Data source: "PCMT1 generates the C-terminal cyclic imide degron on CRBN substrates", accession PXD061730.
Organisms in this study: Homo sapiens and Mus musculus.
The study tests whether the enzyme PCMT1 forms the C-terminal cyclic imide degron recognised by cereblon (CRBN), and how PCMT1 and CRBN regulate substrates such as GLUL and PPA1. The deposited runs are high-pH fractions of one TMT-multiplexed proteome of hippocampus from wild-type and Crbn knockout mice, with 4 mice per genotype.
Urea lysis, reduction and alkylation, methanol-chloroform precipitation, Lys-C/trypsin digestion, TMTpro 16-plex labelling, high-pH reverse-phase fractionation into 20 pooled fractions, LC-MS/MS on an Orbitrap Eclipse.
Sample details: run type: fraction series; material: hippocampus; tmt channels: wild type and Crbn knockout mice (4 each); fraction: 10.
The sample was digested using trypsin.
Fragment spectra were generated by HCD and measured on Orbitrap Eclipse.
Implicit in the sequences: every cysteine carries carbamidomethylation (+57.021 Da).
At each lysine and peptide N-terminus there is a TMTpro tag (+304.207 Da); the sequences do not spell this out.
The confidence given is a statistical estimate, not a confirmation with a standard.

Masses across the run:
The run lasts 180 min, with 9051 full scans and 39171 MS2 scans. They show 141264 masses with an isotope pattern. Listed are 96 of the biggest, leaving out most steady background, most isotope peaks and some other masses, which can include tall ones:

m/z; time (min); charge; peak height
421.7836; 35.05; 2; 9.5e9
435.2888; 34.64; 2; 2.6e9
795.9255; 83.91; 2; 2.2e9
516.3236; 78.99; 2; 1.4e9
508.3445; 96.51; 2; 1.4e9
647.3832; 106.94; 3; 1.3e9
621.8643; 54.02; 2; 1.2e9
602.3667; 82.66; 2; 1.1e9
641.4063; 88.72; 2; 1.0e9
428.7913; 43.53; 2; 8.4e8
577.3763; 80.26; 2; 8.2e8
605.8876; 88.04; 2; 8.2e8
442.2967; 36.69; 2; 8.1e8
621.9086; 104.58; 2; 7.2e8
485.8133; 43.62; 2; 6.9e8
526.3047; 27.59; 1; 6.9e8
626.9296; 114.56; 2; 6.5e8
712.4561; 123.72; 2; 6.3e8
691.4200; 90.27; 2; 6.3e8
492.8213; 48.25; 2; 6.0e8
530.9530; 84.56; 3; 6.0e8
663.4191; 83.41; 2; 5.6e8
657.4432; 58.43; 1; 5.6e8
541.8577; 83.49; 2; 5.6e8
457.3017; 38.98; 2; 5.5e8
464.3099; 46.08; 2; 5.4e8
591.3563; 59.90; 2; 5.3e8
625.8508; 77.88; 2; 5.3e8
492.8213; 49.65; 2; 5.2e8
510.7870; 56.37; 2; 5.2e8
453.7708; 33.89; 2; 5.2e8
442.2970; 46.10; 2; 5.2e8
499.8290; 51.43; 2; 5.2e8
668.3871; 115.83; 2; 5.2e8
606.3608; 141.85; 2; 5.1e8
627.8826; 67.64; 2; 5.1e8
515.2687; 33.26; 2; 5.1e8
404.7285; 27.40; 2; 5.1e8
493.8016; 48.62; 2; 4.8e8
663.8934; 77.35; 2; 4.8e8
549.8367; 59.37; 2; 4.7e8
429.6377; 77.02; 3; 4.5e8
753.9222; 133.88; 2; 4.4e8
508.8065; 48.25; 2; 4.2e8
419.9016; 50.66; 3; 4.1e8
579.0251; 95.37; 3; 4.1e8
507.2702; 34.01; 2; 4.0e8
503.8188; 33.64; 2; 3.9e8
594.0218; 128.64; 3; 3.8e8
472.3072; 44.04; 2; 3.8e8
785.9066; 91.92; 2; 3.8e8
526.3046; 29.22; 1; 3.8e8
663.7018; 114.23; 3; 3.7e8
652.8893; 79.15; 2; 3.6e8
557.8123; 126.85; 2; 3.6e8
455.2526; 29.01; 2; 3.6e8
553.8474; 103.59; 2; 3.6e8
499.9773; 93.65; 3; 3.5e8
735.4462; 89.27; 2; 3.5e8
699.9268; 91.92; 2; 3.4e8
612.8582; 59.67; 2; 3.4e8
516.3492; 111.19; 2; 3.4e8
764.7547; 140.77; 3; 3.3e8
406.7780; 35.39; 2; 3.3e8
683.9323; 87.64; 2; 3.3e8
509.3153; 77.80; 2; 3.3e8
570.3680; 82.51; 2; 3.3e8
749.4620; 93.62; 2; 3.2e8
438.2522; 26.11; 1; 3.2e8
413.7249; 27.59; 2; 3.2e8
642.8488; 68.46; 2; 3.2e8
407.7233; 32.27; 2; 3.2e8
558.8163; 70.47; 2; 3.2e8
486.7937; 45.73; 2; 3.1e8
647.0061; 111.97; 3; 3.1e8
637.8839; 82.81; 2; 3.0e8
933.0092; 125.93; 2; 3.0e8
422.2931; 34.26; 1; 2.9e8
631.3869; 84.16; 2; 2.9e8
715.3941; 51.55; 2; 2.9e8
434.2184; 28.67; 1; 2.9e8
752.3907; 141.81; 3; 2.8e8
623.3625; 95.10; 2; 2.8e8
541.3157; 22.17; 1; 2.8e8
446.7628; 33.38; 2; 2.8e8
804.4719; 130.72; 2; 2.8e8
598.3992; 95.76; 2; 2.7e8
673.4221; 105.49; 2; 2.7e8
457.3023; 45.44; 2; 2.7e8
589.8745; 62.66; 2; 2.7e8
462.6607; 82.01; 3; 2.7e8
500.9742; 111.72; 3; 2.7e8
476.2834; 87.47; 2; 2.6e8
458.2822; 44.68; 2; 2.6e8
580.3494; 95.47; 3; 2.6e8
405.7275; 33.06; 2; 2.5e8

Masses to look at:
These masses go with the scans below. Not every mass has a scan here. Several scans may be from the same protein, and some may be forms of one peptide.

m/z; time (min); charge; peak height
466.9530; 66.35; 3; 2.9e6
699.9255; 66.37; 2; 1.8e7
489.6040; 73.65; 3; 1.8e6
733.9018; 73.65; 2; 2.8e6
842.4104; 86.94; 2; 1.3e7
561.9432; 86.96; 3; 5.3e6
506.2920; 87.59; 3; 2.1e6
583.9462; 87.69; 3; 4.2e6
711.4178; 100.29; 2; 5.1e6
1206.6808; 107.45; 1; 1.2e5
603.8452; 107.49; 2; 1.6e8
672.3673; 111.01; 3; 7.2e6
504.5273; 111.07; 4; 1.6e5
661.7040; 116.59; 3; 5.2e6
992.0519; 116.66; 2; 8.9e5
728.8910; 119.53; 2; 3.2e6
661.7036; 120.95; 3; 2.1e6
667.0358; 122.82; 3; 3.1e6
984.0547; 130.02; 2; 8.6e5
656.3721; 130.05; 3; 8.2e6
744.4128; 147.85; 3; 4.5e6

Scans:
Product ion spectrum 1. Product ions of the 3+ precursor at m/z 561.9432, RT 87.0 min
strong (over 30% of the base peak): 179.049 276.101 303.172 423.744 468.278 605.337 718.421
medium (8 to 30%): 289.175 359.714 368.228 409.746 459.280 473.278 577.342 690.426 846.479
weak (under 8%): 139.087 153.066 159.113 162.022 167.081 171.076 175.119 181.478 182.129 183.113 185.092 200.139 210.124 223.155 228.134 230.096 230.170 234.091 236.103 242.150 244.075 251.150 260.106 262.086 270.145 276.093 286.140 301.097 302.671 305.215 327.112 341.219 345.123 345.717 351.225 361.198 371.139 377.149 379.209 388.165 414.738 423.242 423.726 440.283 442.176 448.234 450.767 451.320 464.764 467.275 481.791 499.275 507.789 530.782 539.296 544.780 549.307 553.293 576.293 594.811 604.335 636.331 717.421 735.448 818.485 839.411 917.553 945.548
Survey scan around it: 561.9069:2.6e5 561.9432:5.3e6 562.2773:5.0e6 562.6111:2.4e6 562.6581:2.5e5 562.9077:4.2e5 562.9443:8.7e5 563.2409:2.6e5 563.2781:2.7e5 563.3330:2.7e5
Leading candidate: YHIQVCTTTPC - high, 99%
From: NADH dehydrogenase [ubiquinone] flavoprotein 2, mitochondrial (Ndufv2, Q9D6J6)
Annotated peaks:
y1	179.05
y2	276.10
y3	377.15
b1	468.28
b2	605.34
b2²⁺	303.17
b3	718.42
b3²⁺	359.71
b4	846.48
b4²⁺	423.74
b5	945.55
b5²⁺	473.28
b6²⁺	553.29
b4-H2O²⁺	414.74
b5-NH3²⁺	464.76
b6-NH3²⁺	544.78
b7-H2O²⁺	594.81
a1	440.28
a2	577.34
a3	690.43
a4	818.49
a5	917.55
int QV-CO	200.14
int HI-CO	223.16
int QV	228.13
int CT-CO	234.09
int IQ	242.15
int CT-H2O	244.08
int HI	251.15
int VC	260.11
int CT	262.09
int IQV	341.22
int HIQ	379.21
int QVC	388.17
intact tag	305.22

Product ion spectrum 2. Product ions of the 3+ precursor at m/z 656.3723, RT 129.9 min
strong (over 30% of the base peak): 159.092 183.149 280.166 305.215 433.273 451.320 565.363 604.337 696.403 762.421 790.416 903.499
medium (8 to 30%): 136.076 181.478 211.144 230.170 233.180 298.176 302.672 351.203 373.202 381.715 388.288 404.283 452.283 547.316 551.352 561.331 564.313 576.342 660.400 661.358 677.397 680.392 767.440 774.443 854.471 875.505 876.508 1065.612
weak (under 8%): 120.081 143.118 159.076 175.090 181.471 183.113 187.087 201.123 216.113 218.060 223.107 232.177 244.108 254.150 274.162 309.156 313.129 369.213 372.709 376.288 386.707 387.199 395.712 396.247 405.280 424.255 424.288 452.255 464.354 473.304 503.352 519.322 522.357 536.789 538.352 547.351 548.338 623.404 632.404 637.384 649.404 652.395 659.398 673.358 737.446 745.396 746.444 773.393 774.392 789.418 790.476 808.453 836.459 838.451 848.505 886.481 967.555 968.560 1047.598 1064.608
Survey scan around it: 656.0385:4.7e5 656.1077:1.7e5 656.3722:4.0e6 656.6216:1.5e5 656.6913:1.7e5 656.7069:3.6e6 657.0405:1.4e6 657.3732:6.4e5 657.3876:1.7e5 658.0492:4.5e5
Leading candidate: QNGWLPISAMNK - high, 99%
From: NADH dehydrogenase [ubiquinone] flavoprotein 2, mitochondrial (Ndufv2, Q9D6J6)
Annotated peaks:
y1	451.32
y2	565.36
y3	696.40
y4	767.44
y5	854.47
y6	967.56
y7	1064.61
b1	433.27
b2	547.32
b3	604.34
b4	790.42
b5	903.50
y2-H2O	547.35
y2-NH3	548.34
y5-H2O	836.46
b4-NH3	773.39
b5-NH3	886.48
a1	405.28
a2	519.32
a3	576.34
a4	762.42
a5	875.51
int SA	159.08
int IS-H2O	183.11
int LP-CO	183.15
int IS	201.12
int LP	211.14
int GW-CO	216.11
int GW	244.11
int PIS-H2O	280.17
int PIS	298.18
int PISA	369.21
imm W	159.09
intact tag	305.22
a5+i	876.51
y6+i	968.56
y7+i	1065.61

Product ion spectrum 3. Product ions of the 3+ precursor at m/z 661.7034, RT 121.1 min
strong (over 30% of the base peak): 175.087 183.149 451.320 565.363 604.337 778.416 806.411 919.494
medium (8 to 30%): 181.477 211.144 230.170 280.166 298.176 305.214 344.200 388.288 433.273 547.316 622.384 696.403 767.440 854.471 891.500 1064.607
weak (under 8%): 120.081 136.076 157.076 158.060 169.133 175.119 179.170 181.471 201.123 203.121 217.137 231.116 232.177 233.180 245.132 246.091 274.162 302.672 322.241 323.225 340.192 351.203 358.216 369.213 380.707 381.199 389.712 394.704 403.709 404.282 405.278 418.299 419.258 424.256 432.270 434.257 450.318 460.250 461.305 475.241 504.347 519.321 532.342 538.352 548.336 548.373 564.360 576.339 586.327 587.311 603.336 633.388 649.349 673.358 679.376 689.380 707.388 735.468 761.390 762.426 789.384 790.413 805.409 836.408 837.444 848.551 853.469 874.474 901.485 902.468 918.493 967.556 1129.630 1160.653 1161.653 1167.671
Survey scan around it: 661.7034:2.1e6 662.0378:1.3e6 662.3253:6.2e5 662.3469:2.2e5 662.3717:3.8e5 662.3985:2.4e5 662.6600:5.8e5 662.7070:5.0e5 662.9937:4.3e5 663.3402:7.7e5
Relative to scan 2, the neutral mass is about 15.99 Da heavier. Shared peaks include scan 2's b3, y1, y2, y3, y4, y5, y6 and y7. Moved by the same mass: that scan's b4 to 806.41, b5 to 919.49.
Leading candidate: QNGW(ox)LPISAMNK - medium, 75%
From: NADH dehydrogenase [ubiquinone] flavoprotein 2, mitochondrial (Ndufv2, Q9D6J6), if the peptide is right
Annotated peaks:
y1	451.32
y2	565.36
y3	696.40
y4	767.44
y5	854.47
y6	967.56
y7	1064.61
b1	433.27
b2	547.32
b3	604.34
b4	806.41
b5	919.49
b7	1129.63
y2-NH3	548.34
y3-NH3	679.38
y3-NH3²⁺	340.19
y5-NH3	837.44
b3-H2O	586.33
b3-NH3	587.31
b4-NH3	789.38
b5-H2O	901.49
b5-NH3	902.47
a1	405.28
a2	519.32
a3	576.34
a4	778.42
a5	891.50
int LP-CO	183.15
int IS	201.12
int LP	211.14
int MN	246.09
int PIS-H2O	280.17
int PIS	298.18
int PISA	369.21
intact tag	305.21

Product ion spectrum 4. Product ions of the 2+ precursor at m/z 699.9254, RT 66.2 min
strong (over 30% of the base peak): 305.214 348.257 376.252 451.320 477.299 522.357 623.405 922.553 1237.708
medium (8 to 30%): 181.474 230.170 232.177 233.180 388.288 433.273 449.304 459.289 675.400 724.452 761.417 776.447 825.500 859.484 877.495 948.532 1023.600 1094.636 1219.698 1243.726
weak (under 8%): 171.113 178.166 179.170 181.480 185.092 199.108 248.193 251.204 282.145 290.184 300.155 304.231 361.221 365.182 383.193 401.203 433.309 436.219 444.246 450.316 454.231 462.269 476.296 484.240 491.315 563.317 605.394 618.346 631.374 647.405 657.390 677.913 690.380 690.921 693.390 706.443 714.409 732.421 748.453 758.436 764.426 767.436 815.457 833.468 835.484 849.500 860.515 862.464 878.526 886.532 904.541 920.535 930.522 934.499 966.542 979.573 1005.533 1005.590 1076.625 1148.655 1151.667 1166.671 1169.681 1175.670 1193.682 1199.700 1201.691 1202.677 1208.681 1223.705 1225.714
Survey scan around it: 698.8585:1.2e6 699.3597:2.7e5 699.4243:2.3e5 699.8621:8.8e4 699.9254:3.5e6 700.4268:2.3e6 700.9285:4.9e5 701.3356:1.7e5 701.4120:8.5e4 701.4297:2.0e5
Leading candidate: ATPTTTAK - high, 99%
From: Voltage-dependent L-type calcium channel subunit beta-4 (Cacnb4, Q8R0S4)
Annotated peaks:
y1	451.32
y2	522.36
y3	623.41
y4	724.45
y5	825.50
y6	922.55
y7	1023.60
b1	376.25
b2	477.30
b4	675.40
b5	776.45
b6	877.50
b7	948.53
y1-H2O	433.31
y3-H2O	605.39
y4-H2O	706.44
y6-H2O	904.54
y7-H2O	1005.59
b2-H2O	459.29
b4-H2O	657.39
b5-H2O	758.44
b6-H2O	859.48
b7-H2O	930.52
a1	348.26
a2	449.30
a4	647.41
a5	748.45
a6	849.50
a7	920.54
parent-H2O²⁺	690.92
int TP-CO	171.11
int TP	199.11
int TPT-H2O	282.15
int TPT	300.16
int TPTT	401.20
intact tag	305.21

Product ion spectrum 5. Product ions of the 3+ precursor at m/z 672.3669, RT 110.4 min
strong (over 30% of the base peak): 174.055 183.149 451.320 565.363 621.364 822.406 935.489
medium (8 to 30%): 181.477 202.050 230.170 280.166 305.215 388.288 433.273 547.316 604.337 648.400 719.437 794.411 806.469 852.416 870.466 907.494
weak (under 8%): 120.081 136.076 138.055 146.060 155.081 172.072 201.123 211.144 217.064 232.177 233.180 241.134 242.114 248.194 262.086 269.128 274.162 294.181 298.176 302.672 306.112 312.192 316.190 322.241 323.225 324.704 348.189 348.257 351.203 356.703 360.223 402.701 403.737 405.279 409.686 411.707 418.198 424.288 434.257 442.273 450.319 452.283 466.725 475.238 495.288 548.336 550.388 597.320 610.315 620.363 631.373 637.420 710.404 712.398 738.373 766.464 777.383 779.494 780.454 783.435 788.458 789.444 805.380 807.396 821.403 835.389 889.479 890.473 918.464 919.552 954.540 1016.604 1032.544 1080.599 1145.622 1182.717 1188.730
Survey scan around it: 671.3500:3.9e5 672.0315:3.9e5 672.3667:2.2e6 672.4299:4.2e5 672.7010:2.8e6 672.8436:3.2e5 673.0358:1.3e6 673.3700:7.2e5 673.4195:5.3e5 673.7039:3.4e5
Compared with scan 2, this peptide measures about 47.98 Da heavier. The peaks in common include that scan's b1, b2, b3, y1 and y2.
Leading candidate: QNGW(diox)LPISAM(ox)NK - fairly high, 90%
From: NADH dehydrogenase [ubiquinone] flavoprotein 2, mitochondrial (Ndufv2, Q9D6J6)
Annotated peaks:
y1	451.32
y2	565.36
y3	712.40
y3²⁺	356.70
y4	783.44
y5	870.47
y7	1080.60
b1	433.27
b2	547.32
b3	604.34
b4	822.41
b5	935.49
b6	1032.54
b7	1145.62
y2-NH3	548.34
y3-CH4SO	648.40
y3-CH4SO²⁺	324.70
y3-NH3²⁺	348.19
y4-CH4SO	719.44
y5-CH4SO	806.47
y6-CH4SO	919.55
y7-CH4SO	1016.60
b4-NH3	805.38
b5-NH3	918.46
a1	405.28
a4	794.41
a5	907.49
int PIS-H2O	280.17
int PIS	298.18
int SAM(ox)	306.11
intact tag	305.22

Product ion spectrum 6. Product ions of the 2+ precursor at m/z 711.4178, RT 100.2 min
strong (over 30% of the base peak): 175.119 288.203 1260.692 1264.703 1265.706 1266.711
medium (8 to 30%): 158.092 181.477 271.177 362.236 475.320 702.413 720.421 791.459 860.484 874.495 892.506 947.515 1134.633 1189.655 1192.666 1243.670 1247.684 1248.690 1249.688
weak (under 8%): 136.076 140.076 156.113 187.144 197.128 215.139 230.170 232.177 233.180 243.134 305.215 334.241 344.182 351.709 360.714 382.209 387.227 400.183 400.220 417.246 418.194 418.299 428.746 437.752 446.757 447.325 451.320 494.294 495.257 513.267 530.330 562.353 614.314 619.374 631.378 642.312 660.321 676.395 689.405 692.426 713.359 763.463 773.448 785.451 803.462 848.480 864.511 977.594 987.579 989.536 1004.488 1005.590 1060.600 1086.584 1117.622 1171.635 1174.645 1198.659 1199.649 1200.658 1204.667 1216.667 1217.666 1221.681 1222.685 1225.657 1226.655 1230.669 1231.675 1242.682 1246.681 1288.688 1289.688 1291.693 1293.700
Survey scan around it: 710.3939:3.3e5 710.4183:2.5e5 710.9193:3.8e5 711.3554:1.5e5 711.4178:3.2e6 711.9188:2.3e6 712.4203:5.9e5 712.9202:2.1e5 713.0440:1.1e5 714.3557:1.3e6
Leading candidate: GLSGTATLELR - high, 99%
From: Aminopeptidase B (Rnpep, Q8VCT3)
Annotated peaks:
y1	175.12
y2	288.20
y3	417.25
y4	530.33
y5	631.38
y6	702.41
y6²⁺	351.71
y7	803.46
y8	860.48
y9	947.52
y10	1060.60
b1	362.24
b2	475.32
b3	562.35
b4	619.37
b5	720.42
b6	791.46
b7	892.51
b8	1005.59
b9	1134.63
y1-NH3	158.09
y2-NH3	271.18
y3-NH3	400.22
y7-H2O	785.45
b6-H2O	773.45
b7-H2O	874.50
b8-H2O	987.58
a1	334.24
a2	447.33
a5	692.43
a6	763.46
a7	864.51
a8	977.59
int TLE	344.18
int TATL	387.23
intact tag	305.22

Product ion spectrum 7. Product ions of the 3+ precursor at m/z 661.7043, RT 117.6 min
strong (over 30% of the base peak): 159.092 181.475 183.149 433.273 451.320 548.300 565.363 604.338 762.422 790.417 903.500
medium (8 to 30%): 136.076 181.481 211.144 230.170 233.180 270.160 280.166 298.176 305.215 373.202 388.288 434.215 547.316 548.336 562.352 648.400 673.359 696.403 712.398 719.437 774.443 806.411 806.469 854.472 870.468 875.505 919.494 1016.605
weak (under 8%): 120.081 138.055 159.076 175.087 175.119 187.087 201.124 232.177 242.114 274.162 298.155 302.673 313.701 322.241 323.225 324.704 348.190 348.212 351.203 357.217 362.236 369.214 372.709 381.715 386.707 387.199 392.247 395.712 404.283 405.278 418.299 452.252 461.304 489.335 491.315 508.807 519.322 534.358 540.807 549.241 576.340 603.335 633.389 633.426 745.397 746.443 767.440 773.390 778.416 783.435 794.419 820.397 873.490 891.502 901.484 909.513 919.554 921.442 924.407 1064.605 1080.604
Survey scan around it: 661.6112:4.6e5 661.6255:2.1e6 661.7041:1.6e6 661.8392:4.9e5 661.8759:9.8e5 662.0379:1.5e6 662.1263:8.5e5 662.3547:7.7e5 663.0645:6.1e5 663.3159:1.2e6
Against scan 2, this peptide measures about 16.00 Da heavier. Recurring here: that scan's b1, b2, b3, b4, b5, y1 and y2. Shifted by that mass: scan 2's y3 to 712.40, y4 to 783.44, y5 to 870.47, y7 to 1080.60.
Leading candidate: QNGWLPISAM(ox)NK - high, 99%
From: NADH dehydrogenase [ubiquinone] flavoprotein 2, mitochondrial (Ndufv2, Q9D6J6)
Annotated peaks:
y1	451.32
y2	565.36
y3	712.40
y4	783.44
y5	870.47
y7	1080.60
y7²⁺	540.81
b1	433.27
b2	547.32
b3	604.34
b4	790.42
b5	903.50
y2-NH3	548.34
y3-CH4SO	648.40
y3-NH3²⁺	348.19
y4-CH4SO	719.44
y5-CH4SO	806.47
y6-CH4SO	919.55
y7-CH4SO	1016.61
y7-CH4SO²⁺	508.81
b4-NH3	773.39
a1	405.28
a2	519.32
a3	576.34
a4	762.42
a5	875.51
int PIS-H2O	280.17
int PIS	298.18
int PISA	369.21
imm W	159.09
intact tag	305.22

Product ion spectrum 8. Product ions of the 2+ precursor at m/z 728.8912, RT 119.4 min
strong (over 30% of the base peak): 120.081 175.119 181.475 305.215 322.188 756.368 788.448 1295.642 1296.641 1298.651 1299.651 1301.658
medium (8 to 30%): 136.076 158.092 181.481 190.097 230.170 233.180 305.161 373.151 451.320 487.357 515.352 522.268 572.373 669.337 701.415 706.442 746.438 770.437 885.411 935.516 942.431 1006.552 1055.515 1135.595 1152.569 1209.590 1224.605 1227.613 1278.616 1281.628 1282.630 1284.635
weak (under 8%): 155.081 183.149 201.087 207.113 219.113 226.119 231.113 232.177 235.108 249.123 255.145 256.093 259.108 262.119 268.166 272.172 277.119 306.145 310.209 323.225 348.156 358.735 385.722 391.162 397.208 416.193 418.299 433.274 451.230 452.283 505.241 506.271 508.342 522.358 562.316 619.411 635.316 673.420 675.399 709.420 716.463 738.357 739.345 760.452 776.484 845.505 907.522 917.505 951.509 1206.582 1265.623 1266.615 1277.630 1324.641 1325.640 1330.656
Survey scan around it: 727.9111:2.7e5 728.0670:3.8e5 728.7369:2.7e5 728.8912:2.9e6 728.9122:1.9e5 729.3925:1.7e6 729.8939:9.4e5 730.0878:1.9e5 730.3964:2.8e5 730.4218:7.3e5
Leading candidate: PLGESFAEFR - high, 99%
From: Synergin gamma (Synrg, Q5SV85)
Annotated peaks:
y1	175.12
y2	322.19
y3	451.23
y4	522.27
y5	669.34
y6	756.37
y7	885.41
y8	942.43
y9	1055.52
b2	515.35
b3	572.37
b4	701.42
b5	788.45
b6	935.52
b7	1006.55
b8	1135.60
y1-NH3	158.09
y2-NH3	305.16
y4-NH3	505.24
y6-H2O	738.36
y6-NH3	739.35
b5-H2O	770.44
b6-H2O	917.51
a2	487.36
a4	673.42
a5	760.45
a6	907.52
int SFA	306.15
int FAE	348.16
imm F	120.08
intact tag	305.22

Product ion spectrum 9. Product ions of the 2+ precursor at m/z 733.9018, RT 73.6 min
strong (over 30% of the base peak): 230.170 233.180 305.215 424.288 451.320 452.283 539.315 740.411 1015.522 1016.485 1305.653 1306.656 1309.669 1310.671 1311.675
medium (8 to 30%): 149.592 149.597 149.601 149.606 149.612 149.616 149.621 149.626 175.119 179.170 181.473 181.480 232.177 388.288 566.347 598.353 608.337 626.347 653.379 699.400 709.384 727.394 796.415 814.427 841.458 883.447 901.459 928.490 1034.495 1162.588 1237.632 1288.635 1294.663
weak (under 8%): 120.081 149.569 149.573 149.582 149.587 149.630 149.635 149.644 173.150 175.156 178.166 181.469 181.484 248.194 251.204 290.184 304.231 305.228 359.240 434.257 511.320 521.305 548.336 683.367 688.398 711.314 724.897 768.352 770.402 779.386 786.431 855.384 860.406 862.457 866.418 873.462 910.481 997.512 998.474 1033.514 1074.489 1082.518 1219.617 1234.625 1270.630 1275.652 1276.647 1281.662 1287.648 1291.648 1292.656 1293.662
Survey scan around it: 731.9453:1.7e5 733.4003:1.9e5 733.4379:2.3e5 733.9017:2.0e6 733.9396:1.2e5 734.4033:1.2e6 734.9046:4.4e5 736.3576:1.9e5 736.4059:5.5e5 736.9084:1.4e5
Leading candidate: FSSTSSDK - high, 99%
From: Synergin gamma (Synrg, Q5SV85)
Annotated peaks:
y1	451.32
y2	566.35
y3	653.38
y4	740.41
y5	841.46
y6	928.49
y7	1015.52
b1	452.28
b2	539.32
b3	626.35
b4	727.39
b5	814.43
b6	901.46
b7	1016.49
y2-H2O	548.34
y6-H2O	910.48
y7-H2O	997.51
b2-H2O	521.31
b3-H2O	608.34
b4-H2O	709.38
b5-H2O	796.42
b6-H2O	883.45
b7-H2O	998.47
a1	424.29
a2	511.32
a3	598.35
a4	699.40
a5	786.43
a6	873.46
parent-H2O²⁺	724.90
imm F	120.08
intact tag	305.22
Probable co-eluting peptide: GNSSESIEAIR/2 at m/z 733.89, with y1 175.12, y3 359.24, y6 688.40, b5 779.39, b6 866.42

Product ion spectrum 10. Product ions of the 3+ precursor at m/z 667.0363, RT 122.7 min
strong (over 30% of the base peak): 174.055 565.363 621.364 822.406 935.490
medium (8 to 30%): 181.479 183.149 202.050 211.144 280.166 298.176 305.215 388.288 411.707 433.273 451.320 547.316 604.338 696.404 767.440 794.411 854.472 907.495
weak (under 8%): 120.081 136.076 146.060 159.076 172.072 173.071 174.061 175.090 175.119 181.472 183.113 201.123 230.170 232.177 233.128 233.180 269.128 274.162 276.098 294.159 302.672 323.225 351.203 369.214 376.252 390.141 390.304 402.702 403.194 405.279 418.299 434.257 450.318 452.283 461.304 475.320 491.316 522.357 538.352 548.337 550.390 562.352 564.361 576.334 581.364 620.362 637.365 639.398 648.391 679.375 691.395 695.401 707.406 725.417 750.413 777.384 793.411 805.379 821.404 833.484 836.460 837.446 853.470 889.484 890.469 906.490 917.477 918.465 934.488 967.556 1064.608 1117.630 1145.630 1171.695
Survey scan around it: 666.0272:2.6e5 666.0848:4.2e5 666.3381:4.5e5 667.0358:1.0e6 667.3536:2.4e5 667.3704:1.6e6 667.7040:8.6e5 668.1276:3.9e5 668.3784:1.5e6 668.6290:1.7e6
Compared with scan 5, the neutral mass is about 15.99 Da lighter. The peaks in common include that scan's b1, b2, b3, b4, b5, b7, y1 and y2. Shifted by that mass: that scan's y3 to 696.40, y4 to 767.44, y5 to 854.47, y7 to 1064.61.
Leading candidate: QNGW(diox)LPISAMNK - fairly high, 90%
From: NADH dehydrogenase [ubiquinone] flavoprotein 2, mitochondrial (Ndufv2, Q9D6J6)
Annotated peaks:
y1	451.32
y2	565.36
y3	696.40
y4	767.44
y5	854.47
y6	967.56
y7	1064.61
b1	433.27
b2	547.32
b3	604.34
b4	822.41
b5	935.49
b7	1145.63
y2-NH3	548.34
y3-NH3	679.38
y4-NH3	750.41
y5-H2O	836.46
y5-NH3	837.45
b4-NH3	805.38
b5-H2O	917.48
b5-NH3	918.47
a1	405.28
a4	794.41
a5	907.50
a7	1117.63
int SA	159.08
int NG	172.07
int IS-H2O	183.11
int LP-CO	183.15
int IS	201.12
int LP	211.14
int GW(diox)	276.10
int PIS-H2O	280.17
int PIS	298.18
int PISA	369.21
int NGW(diox)	390.14
intact tag	305.22

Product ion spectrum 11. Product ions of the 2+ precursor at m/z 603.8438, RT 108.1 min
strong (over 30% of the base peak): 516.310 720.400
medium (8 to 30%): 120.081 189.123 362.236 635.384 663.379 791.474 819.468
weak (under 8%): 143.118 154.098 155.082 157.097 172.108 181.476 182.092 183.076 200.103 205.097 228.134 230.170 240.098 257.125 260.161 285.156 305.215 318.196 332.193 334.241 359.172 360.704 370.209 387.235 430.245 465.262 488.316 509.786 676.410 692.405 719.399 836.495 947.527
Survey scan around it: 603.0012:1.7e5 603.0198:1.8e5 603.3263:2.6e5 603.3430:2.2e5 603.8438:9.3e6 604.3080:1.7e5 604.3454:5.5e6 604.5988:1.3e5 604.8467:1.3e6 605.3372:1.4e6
Leading candidate: GPGFGVQAGL - high, 99%
From: NADH dehydrogenase [ubiquinone] flavoprotein 2, mitochondrial (Ndufv2, Q9D6J6)
Annotated peaks:
y2	189.12
y3	260.16
b1	362.24
b3	516.31
b4	663.38
b5	720.40
b6	819.47
b7	947.53
y4-H2O	370.21
a1	334.24
a3	488.32
a4	635.38
a5	692.41
a6	791.47
int PG	155.08
int GV	157.10
int QA-CO	172.11
int QA	200.10
int GF	205.10
int VQ	228.13
int QAG	257.13
int GVQ	285.16
int PGFG	359.17
imm F	120.08
intact tag	305.22

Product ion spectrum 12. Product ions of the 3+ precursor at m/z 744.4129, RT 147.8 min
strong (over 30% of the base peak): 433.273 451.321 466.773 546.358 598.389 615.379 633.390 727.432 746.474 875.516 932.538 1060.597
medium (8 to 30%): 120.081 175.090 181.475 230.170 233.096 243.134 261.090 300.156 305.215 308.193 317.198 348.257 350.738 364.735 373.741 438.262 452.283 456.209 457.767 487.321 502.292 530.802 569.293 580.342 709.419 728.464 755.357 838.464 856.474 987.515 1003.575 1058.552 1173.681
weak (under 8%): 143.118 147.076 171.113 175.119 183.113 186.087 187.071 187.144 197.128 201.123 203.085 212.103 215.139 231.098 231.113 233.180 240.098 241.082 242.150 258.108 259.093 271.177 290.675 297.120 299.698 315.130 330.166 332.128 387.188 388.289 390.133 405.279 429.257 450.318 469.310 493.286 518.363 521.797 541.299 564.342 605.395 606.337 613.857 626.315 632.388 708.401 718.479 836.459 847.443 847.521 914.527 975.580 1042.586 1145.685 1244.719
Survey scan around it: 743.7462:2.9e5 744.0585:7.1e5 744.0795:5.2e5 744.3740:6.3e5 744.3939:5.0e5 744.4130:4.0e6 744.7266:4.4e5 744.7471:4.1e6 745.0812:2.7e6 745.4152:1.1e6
Leading candidate: QLSLEGAGLAMEEFK - high, 99%
From: Synergin gamma (Synrg, Q5SV85)
Annotated peaks:
y1	451.32
y2	598.39
y2²⁺	299.70
y3	727.43
y4	856.47
y5	987.52
y6	1058.55
b1	433.27
b2	546.36
b3	633.39
b4	746.47
b5	875.52
b6	932.54
b7	1003.58
b8	1060.60
b9	1173.68
b10	1244.72
y3-H2O	709.42
y4-H2O	838.46
b3-H2O	615.38
b4-H2O	728.46
b6-H2O	914.53
b8-H2O	1042.59
a1	405.28
a2	518.36
a3	605.40
a4	718.48
a5	847.52
a7	975.58
a9	1145.69
int GL-CO	143.12
int GL	171.11
int AM-CO	175.09
int LS-H2O	183.11
int GAG	186.09
int EG	187.07
int LS	201.12
int AM	203.09
int LE-CO	215.14
int EE-CO	231.10
int ME-CO	233.10
int EGA-H2O	240.10
int EE-H2O	241.08
int AGL	242.15
int LE	243.13
int EGA	258.11
int EE	259.09
int ME	261.09
int LEG	300.16
int EGAG	315.13
int SLE	330.17
int AME	332.13
int SLEG	387.19
int MEE	390.13
imm F	120.08
intact tag	305.22

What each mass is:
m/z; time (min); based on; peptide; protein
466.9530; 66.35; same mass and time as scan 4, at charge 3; ATPTTTAK; Cacnb4
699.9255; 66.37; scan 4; ATPTTTAK; Cacnb4
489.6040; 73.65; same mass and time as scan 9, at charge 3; FSSTSSDK; Synrg
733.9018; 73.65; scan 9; FSSTSSDK; Synrg
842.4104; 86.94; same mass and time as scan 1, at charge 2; YHIQVCTTTPC; Ndufv2
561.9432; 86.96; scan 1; YHIQVCTTTPC; Ndufv2
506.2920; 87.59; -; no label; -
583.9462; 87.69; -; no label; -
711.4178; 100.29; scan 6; GLSGTATLELR; Rnpep
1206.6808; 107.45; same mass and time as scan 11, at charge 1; GPGFGVQAGL; Ndufv2
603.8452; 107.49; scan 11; GPGFGVQAGL; Ndufv2
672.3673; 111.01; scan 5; QNGW(diox)LPISAM(ox)NK; Ndufv2
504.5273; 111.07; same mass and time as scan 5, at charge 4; QNGW(diox)LPISAM(ox)NK; Ndufv2
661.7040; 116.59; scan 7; QNGWLPISAM(ox)NK; Ndufv2
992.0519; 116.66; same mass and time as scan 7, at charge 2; QNGWLPISAM(ox)NK; Ndufv2
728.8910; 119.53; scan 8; PLGESFAEFR; Synrg
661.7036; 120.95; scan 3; QNGW(ox)LPISAMNK (uncertain); Ndufv2, if the peptide is right
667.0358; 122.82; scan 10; QNGW(diox)LPISAMNK; Ndufv2
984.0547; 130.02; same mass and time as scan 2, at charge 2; QNGWLPISAMNK; Ndufv2
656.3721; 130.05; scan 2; QNGWLPISAMNK; Ndufv2
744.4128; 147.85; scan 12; QLSLEGAGLAMEEFK; Synrg

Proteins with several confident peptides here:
- Scans 1, 2, 5, 7, 10 and 11: 3 peptides of NADH dehydrogenase [ubiquinone] flavoprotein 2, mitochondrial (Ndufv2, Q9D6J6). These scans cover residues 88-99, 129-139 and 239-248 of its 248 residues. Scan 3 may belong here too.
- Scans 8, 9 and 12: 3 peptides of Synergin gamma (Synrg, Q5SV85). These scans cover residues 549-558, 742-756 and 776-783 of its 1306 residues.